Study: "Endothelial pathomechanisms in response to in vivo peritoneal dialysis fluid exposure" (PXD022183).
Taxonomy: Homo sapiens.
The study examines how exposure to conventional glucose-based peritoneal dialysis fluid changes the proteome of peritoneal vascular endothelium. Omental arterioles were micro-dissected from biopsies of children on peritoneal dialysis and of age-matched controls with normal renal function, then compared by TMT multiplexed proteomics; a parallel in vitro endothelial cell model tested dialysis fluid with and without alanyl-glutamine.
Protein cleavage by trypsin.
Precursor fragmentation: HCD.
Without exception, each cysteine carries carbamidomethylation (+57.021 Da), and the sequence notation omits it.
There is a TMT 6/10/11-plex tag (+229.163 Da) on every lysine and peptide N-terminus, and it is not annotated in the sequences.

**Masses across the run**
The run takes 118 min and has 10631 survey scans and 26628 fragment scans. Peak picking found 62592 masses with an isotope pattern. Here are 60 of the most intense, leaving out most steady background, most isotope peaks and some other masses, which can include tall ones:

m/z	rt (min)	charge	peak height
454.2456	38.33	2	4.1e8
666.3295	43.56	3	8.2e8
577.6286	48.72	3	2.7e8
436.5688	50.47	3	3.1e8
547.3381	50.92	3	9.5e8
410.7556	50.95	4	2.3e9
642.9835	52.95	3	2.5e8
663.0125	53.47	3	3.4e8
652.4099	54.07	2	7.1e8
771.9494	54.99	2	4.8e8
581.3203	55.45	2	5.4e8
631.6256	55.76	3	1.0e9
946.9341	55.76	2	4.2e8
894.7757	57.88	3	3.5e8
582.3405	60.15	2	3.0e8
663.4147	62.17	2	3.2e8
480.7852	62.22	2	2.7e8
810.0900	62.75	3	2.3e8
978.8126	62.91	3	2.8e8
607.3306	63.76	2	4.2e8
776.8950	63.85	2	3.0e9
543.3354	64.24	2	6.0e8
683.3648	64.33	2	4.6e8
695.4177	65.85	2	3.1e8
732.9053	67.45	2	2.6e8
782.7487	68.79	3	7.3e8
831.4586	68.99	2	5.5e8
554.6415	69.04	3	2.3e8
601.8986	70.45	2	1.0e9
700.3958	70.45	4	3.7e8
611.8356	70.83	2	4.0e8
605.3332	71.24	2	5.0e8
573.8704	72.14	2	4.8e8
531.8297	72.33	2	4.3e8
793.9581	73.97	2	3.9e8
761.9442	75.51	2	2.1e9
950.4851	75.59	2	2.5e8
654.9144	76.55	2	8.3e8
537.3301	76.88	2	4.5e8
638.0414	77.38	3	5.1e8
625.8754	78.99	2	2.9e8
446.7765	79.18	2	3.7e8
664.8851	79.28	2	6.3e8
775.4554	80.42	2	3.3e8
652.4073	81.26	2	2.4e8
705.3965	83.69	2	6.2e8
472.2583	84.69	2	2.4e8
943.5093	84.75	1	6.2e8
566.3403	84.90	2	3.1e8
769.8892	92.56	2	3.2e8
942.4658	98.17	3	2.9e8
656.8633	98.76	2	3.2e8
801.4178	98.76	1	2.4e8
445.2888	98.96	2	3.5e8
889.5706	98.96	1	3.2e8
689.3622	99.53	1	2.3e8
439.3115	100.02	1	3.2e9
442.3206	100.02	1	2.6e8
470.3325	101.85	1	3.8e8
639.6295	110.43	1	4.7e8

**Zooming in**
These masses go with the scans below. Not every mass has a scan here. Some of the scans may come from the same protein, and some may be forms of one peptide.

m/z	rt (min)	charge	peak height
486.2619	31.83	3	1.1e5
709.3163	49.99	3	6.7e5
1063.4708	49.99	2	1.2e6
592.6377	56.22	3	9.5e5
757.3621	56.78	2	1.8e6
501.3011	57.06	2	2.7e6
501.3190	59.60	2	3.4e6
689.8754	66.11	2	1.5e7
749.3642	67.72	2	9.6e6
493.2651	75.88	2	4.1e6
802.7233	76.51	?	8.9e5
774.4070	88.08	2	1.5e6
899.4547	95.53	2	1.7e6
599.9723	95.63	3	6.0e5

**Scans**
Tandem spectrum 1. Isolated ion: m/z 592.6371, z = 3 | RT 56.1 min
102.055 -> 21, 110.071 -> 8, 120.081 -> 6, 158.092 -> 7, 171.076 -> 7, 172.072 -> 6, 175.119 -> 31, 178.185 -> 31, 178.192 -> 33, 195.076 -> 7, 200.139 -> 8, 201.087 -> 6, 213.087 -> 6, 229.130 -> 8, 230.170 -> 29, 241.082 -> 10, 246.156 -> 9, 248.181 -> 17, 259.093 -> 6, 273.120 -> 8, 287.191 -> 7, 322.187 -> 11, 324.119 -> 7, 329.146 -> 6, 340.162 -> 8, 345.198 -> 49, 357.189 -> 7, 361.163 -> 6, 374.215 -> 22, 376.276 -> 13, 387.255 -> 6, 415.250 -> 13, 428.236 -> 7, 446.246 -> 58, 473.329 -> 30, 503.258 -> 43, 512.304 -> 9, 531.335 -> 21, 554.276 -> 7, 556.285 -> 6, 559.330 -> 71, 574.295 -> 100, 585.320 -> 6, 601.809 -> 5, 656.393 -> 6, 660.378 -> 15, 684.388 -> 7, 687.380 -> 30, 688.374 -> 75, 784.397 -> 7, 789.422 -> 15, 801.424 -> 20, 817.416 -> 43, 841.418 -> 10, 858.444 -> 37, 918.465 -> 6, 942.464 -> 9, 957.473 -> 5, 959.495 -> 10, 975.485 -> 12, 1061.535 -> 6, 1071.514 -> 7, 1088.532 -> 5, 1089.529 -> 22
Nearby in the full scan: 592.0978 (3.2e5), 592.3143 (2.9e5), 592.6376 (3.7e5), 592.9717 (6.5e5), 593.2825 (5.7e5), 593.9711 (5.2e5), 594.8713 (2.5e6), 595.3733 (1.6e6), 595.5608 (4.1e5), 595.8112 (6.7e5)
Proposed sequence: N[Deamidated]TIEETGNLAEQAR (very high, 99%)
Source protein: Laminin subunit gamma-1 (LAMC1, P11047)
Peak labels:
m/z 574.295: y5
m/z 688.374: b4
m/z 559.330: b3
m/z 446.246: b2
m/z 345.198: b1
m/z 503.258: y4
m/z 817.416: b5
m/z 858.444: y8
m/z 175.119: y1
m/z 687.380: y6
m/z 230.170: whole tag
m/z 1089.529: b8
m/z 374.215: y3
m/z 531.335: a3
m/z 102.055: immonium E
m/z 801.424: y7
m/z 789.422: a5
m/z 660.378: a4
m/z 975.485: b7
m/z 959.495: y9
m/z 841.418: y8-NH3
m/z 241.082: int(EE-H2O)
m/z 246.156: y2
m/z 942.464: y9-NH3
m/z 273.120: int(TGN)
m/z 229.130: y2-NH3
m/z 158.092: y1-NH3
m/z 784.397: y7-NH3
m/z 357.189: y3-NH3
m/z 428.236: b2-H2O
m/z 1071.514: b8-H2O
m/z 556.285: y5-H2O
m/z 329.146: int(AEQ)
m/z 259.093: int(EE)
m/z 918.465: b6
m/z 1061.535: a8
m/z 201.087: int(AE)
m/z 172.072: int(GN)
m/z 1088.532: y10
m/z 957.473: b7-H2O

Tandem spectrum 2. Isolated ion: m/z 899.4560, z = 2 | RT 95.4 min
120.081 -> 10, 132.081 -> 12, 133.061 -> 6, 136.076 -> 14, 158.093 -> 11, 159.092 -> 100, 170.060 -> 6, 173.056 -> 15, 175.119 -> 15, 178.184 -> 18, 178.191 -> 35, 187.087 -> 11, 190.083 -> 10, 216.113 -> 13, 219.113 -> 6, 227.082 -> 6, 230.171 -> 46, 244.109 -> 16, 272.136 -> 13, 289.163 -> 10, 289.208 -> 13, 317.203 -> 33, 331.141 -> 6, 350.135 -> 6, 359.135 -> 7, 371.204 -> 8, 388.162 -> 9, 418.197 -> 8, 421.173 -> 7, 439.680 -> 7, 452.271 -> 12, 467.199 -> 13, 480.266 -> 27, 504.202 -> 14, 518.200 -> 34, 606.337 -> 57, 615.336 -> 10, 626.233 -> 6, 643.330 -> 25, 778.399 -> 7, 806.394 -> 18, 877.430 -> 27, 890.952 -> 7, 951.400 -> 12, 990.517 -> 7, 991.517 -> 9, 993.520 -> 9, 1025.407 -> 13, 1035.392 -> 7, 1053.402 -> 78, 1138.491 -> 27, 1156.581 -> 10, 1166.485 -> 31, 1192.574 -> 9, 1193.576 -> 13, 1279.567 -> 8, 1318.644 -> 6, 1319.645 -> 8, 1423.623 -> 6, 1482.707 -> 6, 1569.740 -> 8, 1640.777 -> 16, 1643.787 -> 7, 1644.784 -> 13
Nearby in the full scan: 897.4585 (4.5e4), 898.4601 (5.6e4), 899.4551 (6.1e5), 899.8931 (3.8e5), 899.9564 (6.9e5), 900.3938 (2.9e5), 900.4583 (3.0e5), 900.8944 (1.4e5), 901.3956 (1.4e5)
Proposed sequence: SYYYAISDFAVGGR (very high, 99%)
Source protein: Laminin subunit gamma-1 (LAMC1, P11047)
Peak labels:
m/z 606.337: y6
m/z 230.171: whole tag
m/z 317.203: b1
m/z 480.266: b2
m/z 877.430: b5
m/z 643.330: b3
m/z 806.394: b4
m/z 175.119: y1
m/z 136.076: immonium Y
m/z 289.208: a1
m/z 272.136: y3-NH3
m/z 1193.576: b8 isotope
m/z 452.271: a2
m/z 158.093: y1-NH3
m/z 289.163: y3
m/z 615.336: a3
m/z 120.081: immonium F
m/z 1192.574: b8
m/z 1319.645: y12 isotope
m/z 371.204: y4-NH3
m/z 990.517: b6
m/z 421.173: int(SDFA)
m/z 778.399: a4
m/z 1318.644: y12
m/z 350.135: int(SDF)

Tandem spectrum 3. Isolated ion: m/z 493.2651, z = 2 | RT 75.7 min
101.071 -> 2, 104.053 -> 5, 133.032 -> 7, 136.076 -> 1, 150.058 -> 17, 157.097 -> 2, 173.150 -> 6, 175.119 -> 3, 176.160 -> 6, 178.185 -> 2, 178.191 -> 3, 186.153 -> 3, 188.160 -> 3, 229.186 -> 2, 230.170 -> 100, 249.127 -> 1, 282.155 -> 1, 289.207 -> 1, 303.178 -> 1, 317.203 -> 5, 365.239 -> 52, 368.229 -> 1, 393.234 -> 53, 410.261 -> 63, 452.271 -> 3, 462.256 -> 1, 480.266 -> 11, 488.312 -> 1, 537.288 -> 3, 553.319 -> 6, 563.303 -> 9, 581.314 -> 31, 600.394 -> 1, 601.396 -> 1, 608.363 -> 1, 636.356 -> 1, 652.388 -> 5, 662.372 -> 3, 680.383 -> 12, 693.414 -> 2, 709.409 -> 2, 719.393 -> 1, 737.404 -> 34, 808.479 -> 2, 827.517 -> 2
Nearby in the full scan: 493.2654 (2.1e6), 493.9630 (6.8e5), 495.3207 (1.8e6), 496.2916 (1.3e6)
Proposed sequence: SYTVGVM (very high, 99%)
Source protein: Serpin H1 (SERPINH1, P50454)
Peak labels:
m/z 230.170: whole tag
m/z 737.404: b5
m/z 581.314: b3
m/z 150.058: y1
m/z 680.383: b4
m/z 480.266: b2
m/z 563.303: b3-H2O
m/z 553.319: a3
m/z 317.203: b1
m/z 104.053: immonium M
m/z 652.388: a4
m/z 452.271: a2
m/z 662.372: b4-H2O
m/z 709.409: a5
m/z 289.207: a1
m/z 136.076: immonium Y
m/z 462.256: b2-H2O
m/z 249.127: y2
m/z 719.393: b5-H2O

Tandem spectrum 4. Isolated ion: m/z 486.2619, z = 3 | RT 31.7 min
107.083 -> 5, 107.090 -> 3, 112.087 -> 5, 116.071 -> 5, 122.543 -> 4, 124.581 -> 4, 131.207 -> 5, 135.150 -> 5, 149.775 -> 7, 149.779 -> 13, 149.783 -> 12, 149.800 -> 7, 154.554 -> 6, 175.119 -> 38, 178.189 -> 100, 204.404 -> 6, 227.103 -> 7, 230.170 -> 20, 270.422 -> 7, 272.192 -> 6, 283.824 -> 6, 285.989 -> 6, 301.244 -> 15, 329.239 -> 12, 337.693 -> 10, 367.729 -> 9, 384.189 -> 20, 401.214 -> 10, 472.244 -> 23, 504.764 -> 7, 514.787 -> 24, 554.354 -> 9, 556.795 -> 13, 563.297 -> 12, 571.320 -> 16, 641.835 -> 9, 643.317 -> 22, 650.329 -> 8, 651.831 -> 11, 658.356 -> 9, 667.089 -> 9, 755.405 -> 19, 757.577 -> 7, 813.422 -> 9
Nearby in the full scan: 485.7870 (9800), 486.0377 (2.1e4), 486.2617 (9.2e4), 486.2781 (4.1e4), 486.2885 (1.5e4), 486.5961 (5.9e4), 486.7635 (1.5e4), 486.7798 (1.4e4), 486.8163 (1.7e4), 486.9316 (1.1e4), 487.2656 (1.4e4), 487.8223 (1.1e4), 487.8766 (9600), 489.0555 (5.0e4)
Proposed sequence: DSNRPSGIPER (high, 95%)
Source protein: Immunoglobulin lambda variable 3-9 (IGLV3-9, A0A075B6K5) (or a close relative)
Peak labels:
m/z 175.119: y1
m/z 472.244: b7 2+
m/z 230.170: whole tag
m/z 384.189: y3-NH3
m/z 755.405: y7
m/z 571.320: y5
m/z 556.795: y10 2+
m/z 401.214: y3
m/z 658.356: y6
m/z 641.835: b10 2+
m/z 504.764: y9-NH3 2+
m/z 112.087: immonium R-NH3

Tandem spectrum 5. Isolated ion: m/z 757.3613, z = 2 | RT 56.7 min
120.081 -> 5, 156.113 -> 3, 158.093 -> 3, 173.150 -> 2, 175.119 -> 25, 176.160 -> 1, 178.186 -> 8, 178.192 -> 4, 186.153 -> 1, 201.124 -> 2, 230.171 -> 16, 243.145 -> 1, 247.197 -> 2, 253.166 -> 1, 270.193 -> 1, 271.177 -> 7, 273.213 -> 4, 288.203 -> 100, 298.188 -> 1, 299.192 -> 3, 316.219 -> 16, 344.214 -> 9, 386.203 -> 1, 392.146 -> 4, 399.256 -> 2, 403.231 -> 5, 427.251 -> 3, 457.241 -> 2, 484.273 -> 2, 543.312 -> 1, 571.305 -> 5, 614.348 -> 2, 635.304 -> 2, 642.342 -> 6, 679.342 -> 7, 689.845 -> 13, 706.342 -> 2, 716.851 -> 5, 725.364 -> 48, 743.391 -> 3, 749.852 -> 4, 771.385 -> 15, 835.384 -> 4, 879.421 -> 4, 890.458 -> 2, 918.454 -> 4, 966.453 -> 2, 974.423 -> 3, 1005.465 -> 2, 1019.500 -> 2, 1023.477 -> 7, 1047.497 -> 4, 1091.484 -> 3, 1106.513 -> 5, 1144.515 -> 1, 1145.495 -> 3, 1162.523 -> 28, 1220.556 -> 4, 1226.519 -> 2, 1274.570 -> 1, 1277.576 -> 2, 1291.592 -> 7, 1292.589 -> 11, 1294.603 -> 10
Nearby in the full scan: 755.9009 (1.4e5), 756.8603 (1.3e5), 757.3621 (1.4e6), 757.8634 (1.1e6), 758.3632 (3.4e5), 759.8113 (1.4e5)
Proposed sequence: NM[Oxidation]GSAEFEDIR (very high, 99%)
Source protein: Collagen alpha-6(VI) chain (COL6A6, A6NMZ7)
Peak labels:
m/z 288.203: y2
m/z 725.364: prec-CH4SO 2+
m/z 1162.523: b9-CH4SO
m/z 175.119: y1
m/z 230.171: whole tag
m/z 316.219: a1
m/z 771.385: b6-CH4SO
m/z 344.214: b1
m/z 1023.477: y9
m/z 271.177: y2-NH3
m/z 679.342: y5
m/z 642.342: b5-CH4SO
m/z 1106.513: y10-CH4SO
m/z 571.305: b4-CH4SO
m/z 403.231: y3
m/z 120.081: immonium F
m/z 918.454: b7-CH4SO
m/z 1047.497: b8-CH4SO
m/z 879.421: y7
m/z 835.384: b6
m/z 392.146: int(FED)
m/z 158.093: y1-NH3
m/z 427.251: b2-CH4SO
m/z 1226.519: b9
m/z 966.453: y8
m/z 1005.465: y9-H2O
m/z 706.342: b5
m/z 484.273: b3-CH4SO
m/z 635.304: b4
m/z 386.203: y3-NH3
m/z 270.193: y2-H2O

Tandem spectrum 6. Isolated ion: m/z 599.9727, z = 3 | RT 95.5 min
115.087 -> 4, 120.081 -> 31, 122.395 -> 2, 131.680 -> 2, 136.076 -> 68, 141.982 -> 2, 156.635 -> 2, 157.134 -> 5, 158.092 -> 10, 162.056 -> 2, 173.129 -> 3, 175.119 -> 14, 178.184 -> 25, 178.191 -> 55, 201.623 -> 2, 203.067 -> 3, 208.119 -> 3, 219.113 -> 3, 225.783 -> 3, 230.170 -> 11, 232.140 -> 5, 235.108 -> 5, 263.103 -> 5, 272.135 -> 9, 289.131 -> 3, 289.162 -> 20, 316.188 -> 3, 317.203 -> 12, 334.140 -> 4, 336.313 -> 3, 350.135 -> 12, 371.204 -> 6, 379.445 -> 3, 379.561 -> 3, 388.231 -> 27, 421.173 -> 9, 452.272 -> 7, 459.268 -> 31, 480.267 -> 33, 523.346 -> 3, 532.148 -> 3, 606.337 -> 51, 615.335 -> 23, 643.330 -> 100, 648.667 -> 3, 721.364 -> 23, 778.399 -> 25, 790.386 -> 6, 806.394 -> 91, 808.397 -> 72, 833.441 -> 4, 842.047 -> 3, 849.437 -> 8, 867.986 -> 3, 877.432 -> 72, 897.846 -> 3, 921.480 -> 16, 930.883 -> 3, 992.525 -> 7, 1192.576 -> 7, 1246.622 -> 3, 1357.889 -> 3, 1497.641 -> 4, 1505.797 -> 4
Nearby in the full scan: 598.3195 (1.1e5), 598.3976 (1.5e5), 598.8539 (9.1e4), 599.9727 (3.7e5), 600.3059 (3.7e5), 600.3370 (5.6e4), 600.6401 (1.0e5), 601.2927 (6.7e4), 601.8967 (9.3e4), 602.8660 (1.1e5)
The same neutral mass as scan 2, in a different charge state and at about the same time. Shared peaks include that scan's b2, b3, b4, b5, b8, y1, y3 and y6.
Proposed sequence: SYYYAISDFAVGGR (very high, 99%)
Source protein: Laminin subunit gamma-1 (LAMC1, P11047)
Peak labels:
m/z 643.330: b3
m/z 806.394: b4
m/z 877.432: b5
m/z 808.397: y8
m/z 136.076: immonium Y
m/z 606.337: y6
m/z 480.267: b2
m/z 120.081: immonium F
m/z 459.268: y5
m/z 388.231: y4
m/z 778.399: a4
m/z 721.364: y7
m/z 615.335: a3
m/z 289.162: y3
m/z 921.480: y9
m/z 175.119: y1
m/z 350.135: int(SDF)
m/z 317.203: b1
m/z 230.170: whole tag
m/z 158.092: y1-NH3
m/z 272.135: y3-NH3
m/z 421.173: int(SDFA)
m/z 849.437: a5
m/z 1192.576: b8
m/z 992.525: y10
m/z 452.272: a2
m/z 371.204: y4-NH3
m/z 790.386: y8-H2O
m/z 263.103: int(DF)
m/z 235.108: int(YA)
m/z 232.140: y2
m/z 334.140: int(DFA)
m/z 219.113: int(FA)
m/z 203.067: int(SD)

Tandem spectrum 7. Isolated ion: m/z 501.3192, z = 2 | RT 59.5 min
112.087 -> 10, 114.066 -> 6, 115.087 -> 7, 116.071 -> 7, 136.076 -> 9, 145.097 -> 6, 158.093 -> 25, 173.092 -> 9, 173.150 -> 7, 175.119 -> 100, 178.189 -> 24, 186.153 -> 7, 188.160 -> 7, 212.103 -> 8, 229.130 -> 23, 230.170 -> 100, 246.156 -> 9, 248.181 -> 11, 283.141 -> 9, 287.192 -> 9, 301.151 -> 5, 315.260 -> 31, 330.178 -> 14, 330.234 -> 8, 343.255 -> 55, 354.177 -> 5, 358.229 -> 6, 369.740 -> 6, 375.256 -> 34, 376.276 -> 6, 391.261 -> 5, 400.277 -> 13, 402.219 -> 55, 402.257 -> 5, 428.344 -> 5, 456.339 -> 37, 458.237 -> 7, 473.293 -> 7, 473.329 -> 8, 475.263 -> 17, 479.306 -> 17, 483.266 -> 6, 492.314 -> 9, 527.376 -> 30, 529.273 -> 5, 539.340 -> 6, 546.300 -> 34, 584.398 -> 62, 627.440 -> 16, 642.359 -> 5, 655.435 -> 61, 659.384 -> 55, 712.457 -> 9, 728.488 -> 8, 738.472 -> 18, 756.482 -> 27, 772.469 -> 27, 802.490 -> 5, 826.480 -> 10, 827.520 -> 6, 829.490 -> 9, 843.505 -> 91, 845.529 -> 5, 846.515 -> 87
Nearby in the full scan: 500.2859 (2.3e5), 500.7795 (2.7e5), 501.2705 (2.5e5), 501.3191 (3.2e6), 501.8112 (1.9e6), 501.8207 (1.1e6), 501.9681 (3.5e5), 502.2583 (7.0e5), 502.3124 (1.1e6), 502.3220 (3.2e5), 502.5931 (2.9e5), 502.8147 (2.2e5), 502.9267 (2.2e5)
Proposed sequence: LLAGATAR (very high, 99%)
Source protein: Mitochondrial coenzyme A diphosphatase NUDT8 (NUDT8, Q8WV74)
Peak labels:
m/z 230.170: whole tag
m/z 175.119: y1
m/z 584.398: b4
m/z 655.435: b5
m/z 659.384: y7
m/z 343.255: b1
m/z 456.339: b2
m/z 546.300: y6
m/z 315.260: a1
m/z 527.376: b3
m/z 756.482: b6
m/z 158.093: y1-NH3
m/z 229.130: y2-NH3
m/z 738.472: b6-H2O
m/z 475.263: y5
m/z 627.440: a5
m/z 330.178: y3-NH3
m/z 112.087: immonium R-NH3
m/z 246.156: y2
m/z 492.314: prec-H2O 2+
m/z 173.092: int(AT)
m/z 728.488: a6
m/z 458.237: y5-NH3
m/z 827.520: b7
m/z 145.097: int(AT-CO)
m/z 428.344: a2
m/z 642.359: y7-NH3
m/z 301.151: int(AGAT)
m/z 529.273: y6-NH3

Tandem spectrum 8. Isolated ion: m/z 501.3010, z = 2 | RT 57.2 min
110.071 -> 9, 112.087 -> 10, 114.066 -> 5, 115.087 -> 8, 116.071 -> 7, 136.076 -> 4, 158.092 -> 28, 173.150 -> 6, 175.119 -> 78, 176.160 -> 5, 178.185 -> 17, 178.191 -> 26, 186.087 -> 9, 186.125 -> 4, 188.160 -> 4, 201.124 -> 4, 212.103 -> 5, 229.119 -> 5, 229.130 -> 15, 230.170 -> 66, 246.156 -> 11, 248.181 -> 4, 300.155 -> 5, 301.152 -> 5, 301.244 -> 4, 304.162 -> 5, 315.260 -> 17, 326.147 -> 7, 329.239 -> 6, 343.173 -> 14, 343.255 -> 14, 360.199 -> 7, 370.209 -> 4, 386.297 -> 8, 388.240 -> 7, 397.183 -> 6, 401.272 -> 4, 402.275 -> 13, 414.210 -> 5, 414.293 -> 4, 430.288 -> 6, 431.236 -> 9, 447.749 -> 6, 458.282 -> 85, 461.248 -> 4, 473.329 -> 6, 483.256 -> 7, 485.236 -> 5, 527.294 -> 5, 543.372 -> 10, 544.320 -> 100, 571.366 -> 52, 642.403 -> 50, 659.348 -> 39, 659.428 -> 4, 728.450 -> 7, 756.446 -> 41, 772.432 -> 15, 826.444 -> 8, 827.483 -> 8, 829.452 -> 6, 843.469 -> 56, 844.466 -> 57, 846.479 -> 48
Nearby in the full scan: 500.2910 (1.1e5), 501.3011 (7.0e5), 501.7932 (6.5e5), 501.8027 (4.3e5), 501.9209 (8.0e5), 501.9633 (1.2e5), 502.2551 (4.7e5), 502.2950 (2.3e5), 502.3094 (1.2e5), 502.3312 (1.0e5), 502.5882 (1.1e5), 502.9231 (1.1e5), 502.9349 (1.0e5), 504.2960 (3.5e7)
Proposed sequence: IDIANAR (very high, 99%)
Source protein: Synaptosomal-associated protein 23 (SNAP23, O00161)
Peak labels:
m/z 544.320: y5
m/z 458.282: b2
m/z 175.119: y1
m/z 230.170: whole tag
m/z 571.366: b3
m/z 642.403: b4
m/z 756.446: b5
m/z 659.348: y6
m/z 158.092: y1-NH3
m/z 315.260: a1
m/z 229.130: y2-NH3
m/z 343.173: y3-NH3
m/z 343.255: b1
m/z 246.156: y2
m/z 112.087: immonium R-NH3
m/z 543.372: a3
m/z 431.236: y4
m/z 186.087: int(AN)
m/z 827.483: b6
m/z 360.199: y3
m/z 728.450: a5
m/z 430.288: a2
m/z 527.294: y5-NH3
m/z 414.210: y4-NH3
m/z 229.119: int(DI)
m/z 300.155: int(DIA)
m/z 201.124: int(DI-CO)
m/z 370.209: int(IANA)

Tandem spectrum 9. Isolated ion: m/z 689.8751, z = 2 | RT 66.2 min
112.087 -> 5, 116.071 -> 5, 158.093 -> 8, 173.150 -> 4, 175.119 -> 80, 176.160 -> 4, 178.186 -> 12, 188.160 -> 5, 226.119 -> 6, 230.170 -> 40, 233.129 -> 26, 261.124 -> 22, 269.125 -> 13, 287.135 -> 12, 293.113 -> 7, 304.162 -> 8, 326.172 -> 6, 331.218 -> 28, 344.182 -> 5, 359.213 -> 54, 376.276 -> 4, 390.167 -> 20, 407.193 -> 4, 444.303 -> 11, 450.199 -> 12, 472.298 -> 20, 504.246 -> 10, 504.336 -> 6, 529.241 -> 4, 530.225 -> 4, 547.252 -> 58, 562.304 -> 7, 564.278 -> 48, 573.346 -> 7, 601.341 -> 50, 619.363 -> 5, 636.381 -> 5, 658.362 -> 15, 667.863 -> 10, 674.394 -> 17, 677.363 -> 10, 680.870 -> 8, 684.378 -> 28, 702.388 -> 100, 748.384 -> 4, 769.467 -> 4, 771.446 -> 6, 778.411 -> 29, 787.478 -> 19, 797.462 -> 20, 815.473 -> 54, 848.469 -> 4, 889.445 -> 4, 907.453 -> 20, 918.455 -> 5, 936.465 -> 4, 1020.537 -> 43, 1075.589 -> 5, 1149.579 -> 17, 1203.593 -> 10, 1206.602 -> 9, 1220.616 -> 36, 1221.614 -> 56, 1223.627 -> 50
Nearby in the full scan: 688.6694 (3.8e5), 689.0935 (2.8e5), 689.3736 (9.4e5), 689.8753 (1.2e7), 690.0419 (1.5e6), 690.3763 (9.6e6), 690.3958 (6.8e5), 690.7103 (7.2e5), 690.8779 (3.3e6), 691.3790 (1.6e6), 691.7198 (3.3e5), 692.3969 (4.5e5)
Proposed sequence: EIETIPYER (very high, 99%)
Source protein: Collagen alpha-6(VI) chain (COL6A6, A6NMZ7)
Peak labels:
m/z 702.388: b4
m/z 175.119: y1
m/z 547.252: y4-NH3
m/z 359.213: b1
m/z 815.473: b5
m/z 601.341: b3
m/z 564.278: y4
m/z 1020.537: y8
m/z 230.170: whole tag
m/z 778.411: y6
m/z 331.218: a1
m/z 684.378: b4-H2O
m/z 233.129: int(PY-CO)
m/z 261.124: int(PY)
m/z 907.453: y7
m/z 797.462: b5-H2O
m/z 390.167: int(PYE)
m/z 472.298: b2
m/z 787.478: a5
m/z 674.394: a4
m/z 287.135: y2-NH3
m/z 450.199: y3-NH3
m/z 444.303: a2
m/z 677.363: y5
m/z 680.870: prec-H2O 2+
m/z 304.162: y2
m/z 158.093: y1-NH3
m/z 573.346: a3
m/z 293.113: int(YE)
m/z 326.172: int(IET-H2O)
m/z 112.087: immonium R-NH3
m/z 1075.589: b7
m/z 344.182: int(IET)
m/z 889.445: y7-H2O

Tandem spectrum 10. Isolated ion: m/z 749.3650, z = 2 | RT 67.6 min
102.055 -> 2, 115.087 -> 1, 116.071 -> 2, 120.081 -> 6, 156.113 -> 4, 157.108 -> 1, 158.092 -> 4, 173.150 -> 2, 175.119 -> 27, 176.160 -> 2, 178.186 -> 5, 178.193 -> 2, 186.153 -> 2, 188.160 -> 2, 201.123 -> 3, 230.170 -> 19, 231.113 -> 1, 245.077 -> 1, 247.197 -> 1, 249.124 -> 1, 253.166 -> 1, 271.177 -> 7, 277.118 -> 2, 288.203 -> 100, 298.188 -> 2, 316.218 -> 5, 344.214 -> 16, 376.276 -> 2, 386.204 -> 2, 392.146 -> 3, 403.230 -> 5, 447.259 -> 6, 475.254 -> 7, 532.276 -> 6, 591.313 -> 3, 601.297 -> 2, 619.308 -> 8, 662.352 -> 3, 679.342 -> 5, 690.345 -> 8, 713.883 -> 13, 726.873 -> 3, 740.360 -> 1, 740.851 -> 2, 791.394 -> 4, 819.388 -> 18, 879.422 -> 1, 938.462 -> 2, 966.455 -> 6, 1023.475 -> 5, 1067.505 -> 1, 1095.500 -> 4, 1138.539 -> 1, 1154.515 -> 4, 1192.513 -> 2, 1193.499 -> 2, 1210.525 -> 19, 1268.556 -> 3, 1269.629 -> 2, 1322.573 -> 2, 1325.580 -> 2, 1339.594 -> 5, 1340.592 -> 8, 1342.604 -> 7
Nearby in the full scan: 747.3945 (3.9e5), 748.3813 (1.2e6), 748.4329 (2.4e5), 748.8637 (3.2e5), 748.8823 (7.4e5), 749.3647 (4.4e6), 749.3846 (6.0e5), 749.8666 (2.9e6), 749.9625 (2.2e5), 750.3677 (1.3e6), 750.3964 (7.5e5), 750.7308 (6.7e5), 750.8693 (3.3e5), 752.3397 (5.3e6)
Compared with scan 5, the neutral mass is about 15.99 Da lighter. Recurring here: that scan's b1, y1, y2, y3, y5, y7 and y9. Moved by the same mass: scan 5's b4 to 619.308, b5 to 690.345, b6 to 819.388, b9 to 1210.525.
Proposed sequence: NMGSAEFEDIR (very high, 99%)
Source protein: Collagen alpha-6(VI) chain (COL6A6, A6NMZ7)
Peak labels:
m/z 288.203: y2
m/z 175.119: y1
m/z 230.170: whole tag
m/z 1210.525: b9
m/z 819.388: b6
m/z 344.214: b1
m/z 619.308: b4
m/z 690.345: b5
m/z 271.177: y2-NH3
m/z 475.254: b2
m/z 966.455: b7
m/z 447.259: a2
m/z 120.081: immonium F
m/z 532.276: b3
m/z 316.218: a1
m/z 679.342: y5
m/z 1023.475: y9
m/z 403.230: y3
m/z 791.394: a6
m/z 158.092: y1-NH3
m/z 1095.500: b8
m/z 1154.515: y10
m/z 591.313: a4
m/z 662.352: a5
m/z 392.146: int(FED)
m/z 1193.499: b9-NH3
m/z 601.297: b4-H2O
m/z 277.118: int(EF)
m/z 938.462: a7
m/z 740.851: prec-NH3 2+
m/z 386.204: y3-NH3
m/z 1192.513: b9-H2O
m/z 102.055: immonium E
m/z 1067.505: a8
m/z 157.108: y1-H2O
m/z 249.124: int(EF-CO)
m/z 879.422: y7
m/z 245.077: int(ED)
m/z 740.360: prec-H2O 2+

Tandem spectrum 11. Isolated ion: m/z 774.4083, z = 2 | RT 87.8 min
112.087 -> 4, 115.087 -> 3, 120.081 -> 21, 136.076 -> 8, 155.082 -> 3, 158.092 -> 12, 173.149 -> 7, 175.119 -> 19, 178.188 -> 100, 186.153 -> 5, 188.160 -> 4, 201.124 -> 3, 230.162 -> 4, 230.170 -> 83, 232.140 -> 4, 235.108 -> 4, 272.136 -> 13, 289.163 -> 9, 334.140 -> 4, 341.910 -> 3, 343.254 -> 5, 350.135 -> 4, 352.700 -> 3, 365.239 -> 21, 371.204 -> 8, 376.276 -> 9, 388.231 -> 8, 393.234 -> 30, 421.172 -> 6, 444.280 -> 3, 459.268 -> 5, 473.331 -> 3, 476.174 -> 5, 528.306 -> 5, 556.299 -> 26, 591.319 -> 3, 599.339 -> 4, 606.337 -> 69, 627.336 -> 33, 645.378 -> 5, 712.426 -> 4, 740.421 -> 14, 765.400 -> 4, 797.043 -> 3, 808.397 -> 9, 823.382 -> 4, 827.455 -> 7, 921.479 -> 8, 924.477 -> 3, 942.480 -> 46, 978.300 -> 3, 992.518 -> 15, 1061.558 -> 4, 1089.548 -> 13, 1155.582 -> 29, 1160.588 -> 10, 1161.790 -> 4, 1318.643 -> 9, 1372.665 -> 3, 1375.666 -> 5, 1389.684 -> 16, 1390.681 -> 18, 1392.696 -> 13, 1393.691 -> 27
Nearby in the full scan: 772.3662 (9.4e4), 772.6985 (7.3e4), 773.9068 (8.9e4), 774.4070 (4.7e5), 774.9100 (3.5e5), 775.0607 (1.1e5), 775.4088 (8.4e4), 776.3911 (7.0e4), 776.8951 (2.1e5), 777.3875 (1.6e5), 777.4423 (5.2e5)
Against scan 6, the neutral mass is about 250.09 Da lighter. Shared peaks include scan 6's y2, y3, y4, y5, y6, y8, y9 and y10. Shifted by that mass: scan 6's b3 to 393.234 (b1 here), b4 to 556.299 (b2 here), b5 to 627.336 (b3 here), b8 to 942.480 (b6 here).
Proposed sequence: YYAISDFAVGGR (very high, 99%)
Source protein: Laminin subunit gamma-1 (LAMC1, P11047)
Peak labels:
m/z 230.170: whole tag
m/z 606.337: y6
m/z 942.480: b6
m/z 627.336: b3
m/z 393.234: b1
m/z 1155.582: y11
m/z 556.299: b2
m/z 120.081: immonium F
m/z 365.239: a1
m/z 175.119: y1
m/z 992.518: y10
m/z 740.421: b4
m/z 1089.548: b7
m/z 272.136: y3-NH3
m/z 158.092: y1-NH3
m/z 1160.588: b8
m/z 808.397: y8
m/z 289.163: y3
m/z 136.076: immonium Y
m/z 371.204: y4-NH3
m/z 388.231: y4
m/z 921.479: y9
m/z 827.455: b5
m/z 421.172: int(SDFA)
m/z 528.306: a2
m/z 459.268: y5
m/z 235.108: int(YA)
m/z 334.140: int(DFA)
m/z 599.339: a3
m/z 765.400: prec-H2O 2+
m/z 232.140: y2
m/z 112.087: immonium R-NH3
m/z 350.135: int(SDF)
m/z 1061.558: a7
m/z 712.426: a4
m/z 924.477: b6-H2O
m/z 201.124: int(IS)

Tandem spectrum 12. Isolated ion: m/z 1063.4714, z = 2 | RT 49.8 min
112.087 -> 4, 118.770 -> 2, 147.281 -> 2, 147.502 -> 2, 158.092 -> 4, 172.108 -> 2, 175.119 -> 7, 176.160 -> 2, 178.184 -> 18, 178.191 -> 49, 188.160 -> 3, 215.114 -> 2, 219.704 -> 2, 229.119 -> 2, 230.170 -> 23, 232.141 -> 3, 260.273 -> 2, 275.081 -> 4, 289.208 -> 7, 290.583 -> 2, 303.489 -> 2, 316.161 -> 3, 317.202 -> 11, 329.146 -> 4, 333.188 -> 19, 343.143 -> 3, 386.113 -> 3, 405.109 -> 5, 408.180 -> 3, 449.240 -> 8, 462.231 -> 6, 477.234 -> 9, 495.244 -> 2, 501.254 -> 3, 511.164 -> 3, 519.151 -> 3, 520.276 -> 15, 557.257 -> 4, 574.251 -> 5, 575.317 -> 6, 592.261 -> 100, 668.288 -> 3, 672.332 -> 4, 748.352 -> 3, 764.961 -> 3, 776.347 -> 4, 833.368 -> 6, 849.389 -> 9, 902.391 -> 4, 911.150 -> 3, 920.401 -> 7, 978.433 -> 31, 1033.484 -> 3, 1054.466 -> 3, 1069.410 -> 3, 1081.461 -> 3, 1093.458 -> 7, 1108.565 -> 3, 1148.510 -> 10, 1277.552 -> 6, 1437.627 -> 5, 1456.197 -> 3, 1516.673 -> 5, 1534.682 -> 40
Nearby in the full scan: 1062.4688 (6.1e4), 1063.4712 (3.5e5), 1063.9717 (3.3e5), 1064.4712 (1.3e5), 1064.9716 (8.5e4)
Proposed sequence: SCDPSGSIDECNIETGR (very high, 99%)
Source protein: Laminin subunit gamma-1 (LAMC1, P11047)
Peak labels:
m/z 592.261: b3
m/z 1534.682: y14
m/z 978.433: y8
m/z 230.170: whole tag
m/z 333.188: y3
m/z 317.202: b1
m/z 1148.510: b9
m/z 849.389: y7
m/z 477.234: b2
m/z 449.240: a2
m/z 1093.458: y9
m/z 175.119: y1
m/z 289.208: a1
m/z 920.401: b7
m/z 575.317: y5
m/z 462.231: y4
m/z 833.368: b6
m/z 1277.552: b10
m/z 1516.673: y14-H2O
m/z 1437.627: y13
m/z 574.251: b3-H2O
m/z 405.109: int(DEC)
m/z 275.081: int(CN)
m/z 158.092: y1-NH3
m/z 776.347: b5
m/z 329.146: int(PSGS)
m/z 902.391: b7-H2O
m/z 112.087: immonium R-NH3
m/z 672.332: y6-NH3
m/z 557.257: int(PSGSID)
m/z 1054.466: prec-H2O 2+
m/z 316.161: y3-NH3
m/z 748.352: a5
m/z 1033.484: b8
m/z 232.141: y2
m/z 519.151: int(DECN)
m/z 215.114: y2-NH3
m/z 229.119: int(ID)

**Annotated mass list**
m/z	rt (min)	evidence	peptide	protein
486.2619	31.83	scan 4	DSNRPSGIPER	IGLV3-9 (or a close relative)
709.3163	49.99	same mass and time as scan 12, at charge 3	SCDPSGSIDECNIETGR	LAMC1
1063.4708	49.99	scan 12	SCDPSGSIDECNIETGR	LAMC1
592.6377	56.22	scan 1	N[Deamidated]TIEETGNLAEQAR	LAMC1
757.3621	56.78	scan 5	NM[Oxidation]GSAEFEDIR	COL6A6
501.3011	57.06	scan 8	IDIANAR	SNAP23
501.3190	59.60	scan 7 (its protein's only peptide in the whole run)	LLAGATAR	NUDT8 (rests on one peptide)
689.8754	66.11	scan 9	EIETIPYER	COL6A6
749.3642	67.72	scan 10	NMGSAEFEDIR	COL6A6
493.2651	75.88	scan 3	SYTVGVM	SERPINH1
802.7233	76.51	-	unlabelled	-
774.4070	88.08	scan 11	YYAISDFAVGGR	LAMC1
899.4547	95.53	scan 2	SYYYAISDFAVGGR	LAMC1
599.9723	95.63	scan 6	SYYYAISDFAVGGR	LAMC1

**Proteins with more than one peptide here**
- Scans 1, 2, 6, 11 and 12: 4 peptides of Laminin subunit gamma-1 (LAMC1, P11047). These scans cover residues 272-285, 446-462 and 1122-1135 of its 1609 residues.
- Scans 5, 9 and 10: 2 peptides of Collagen alpha-6(VI) chain (COL6A6, A6NMZ7). These scans cover residues 1827-1835 and 1975-1985 of its 2263 residues.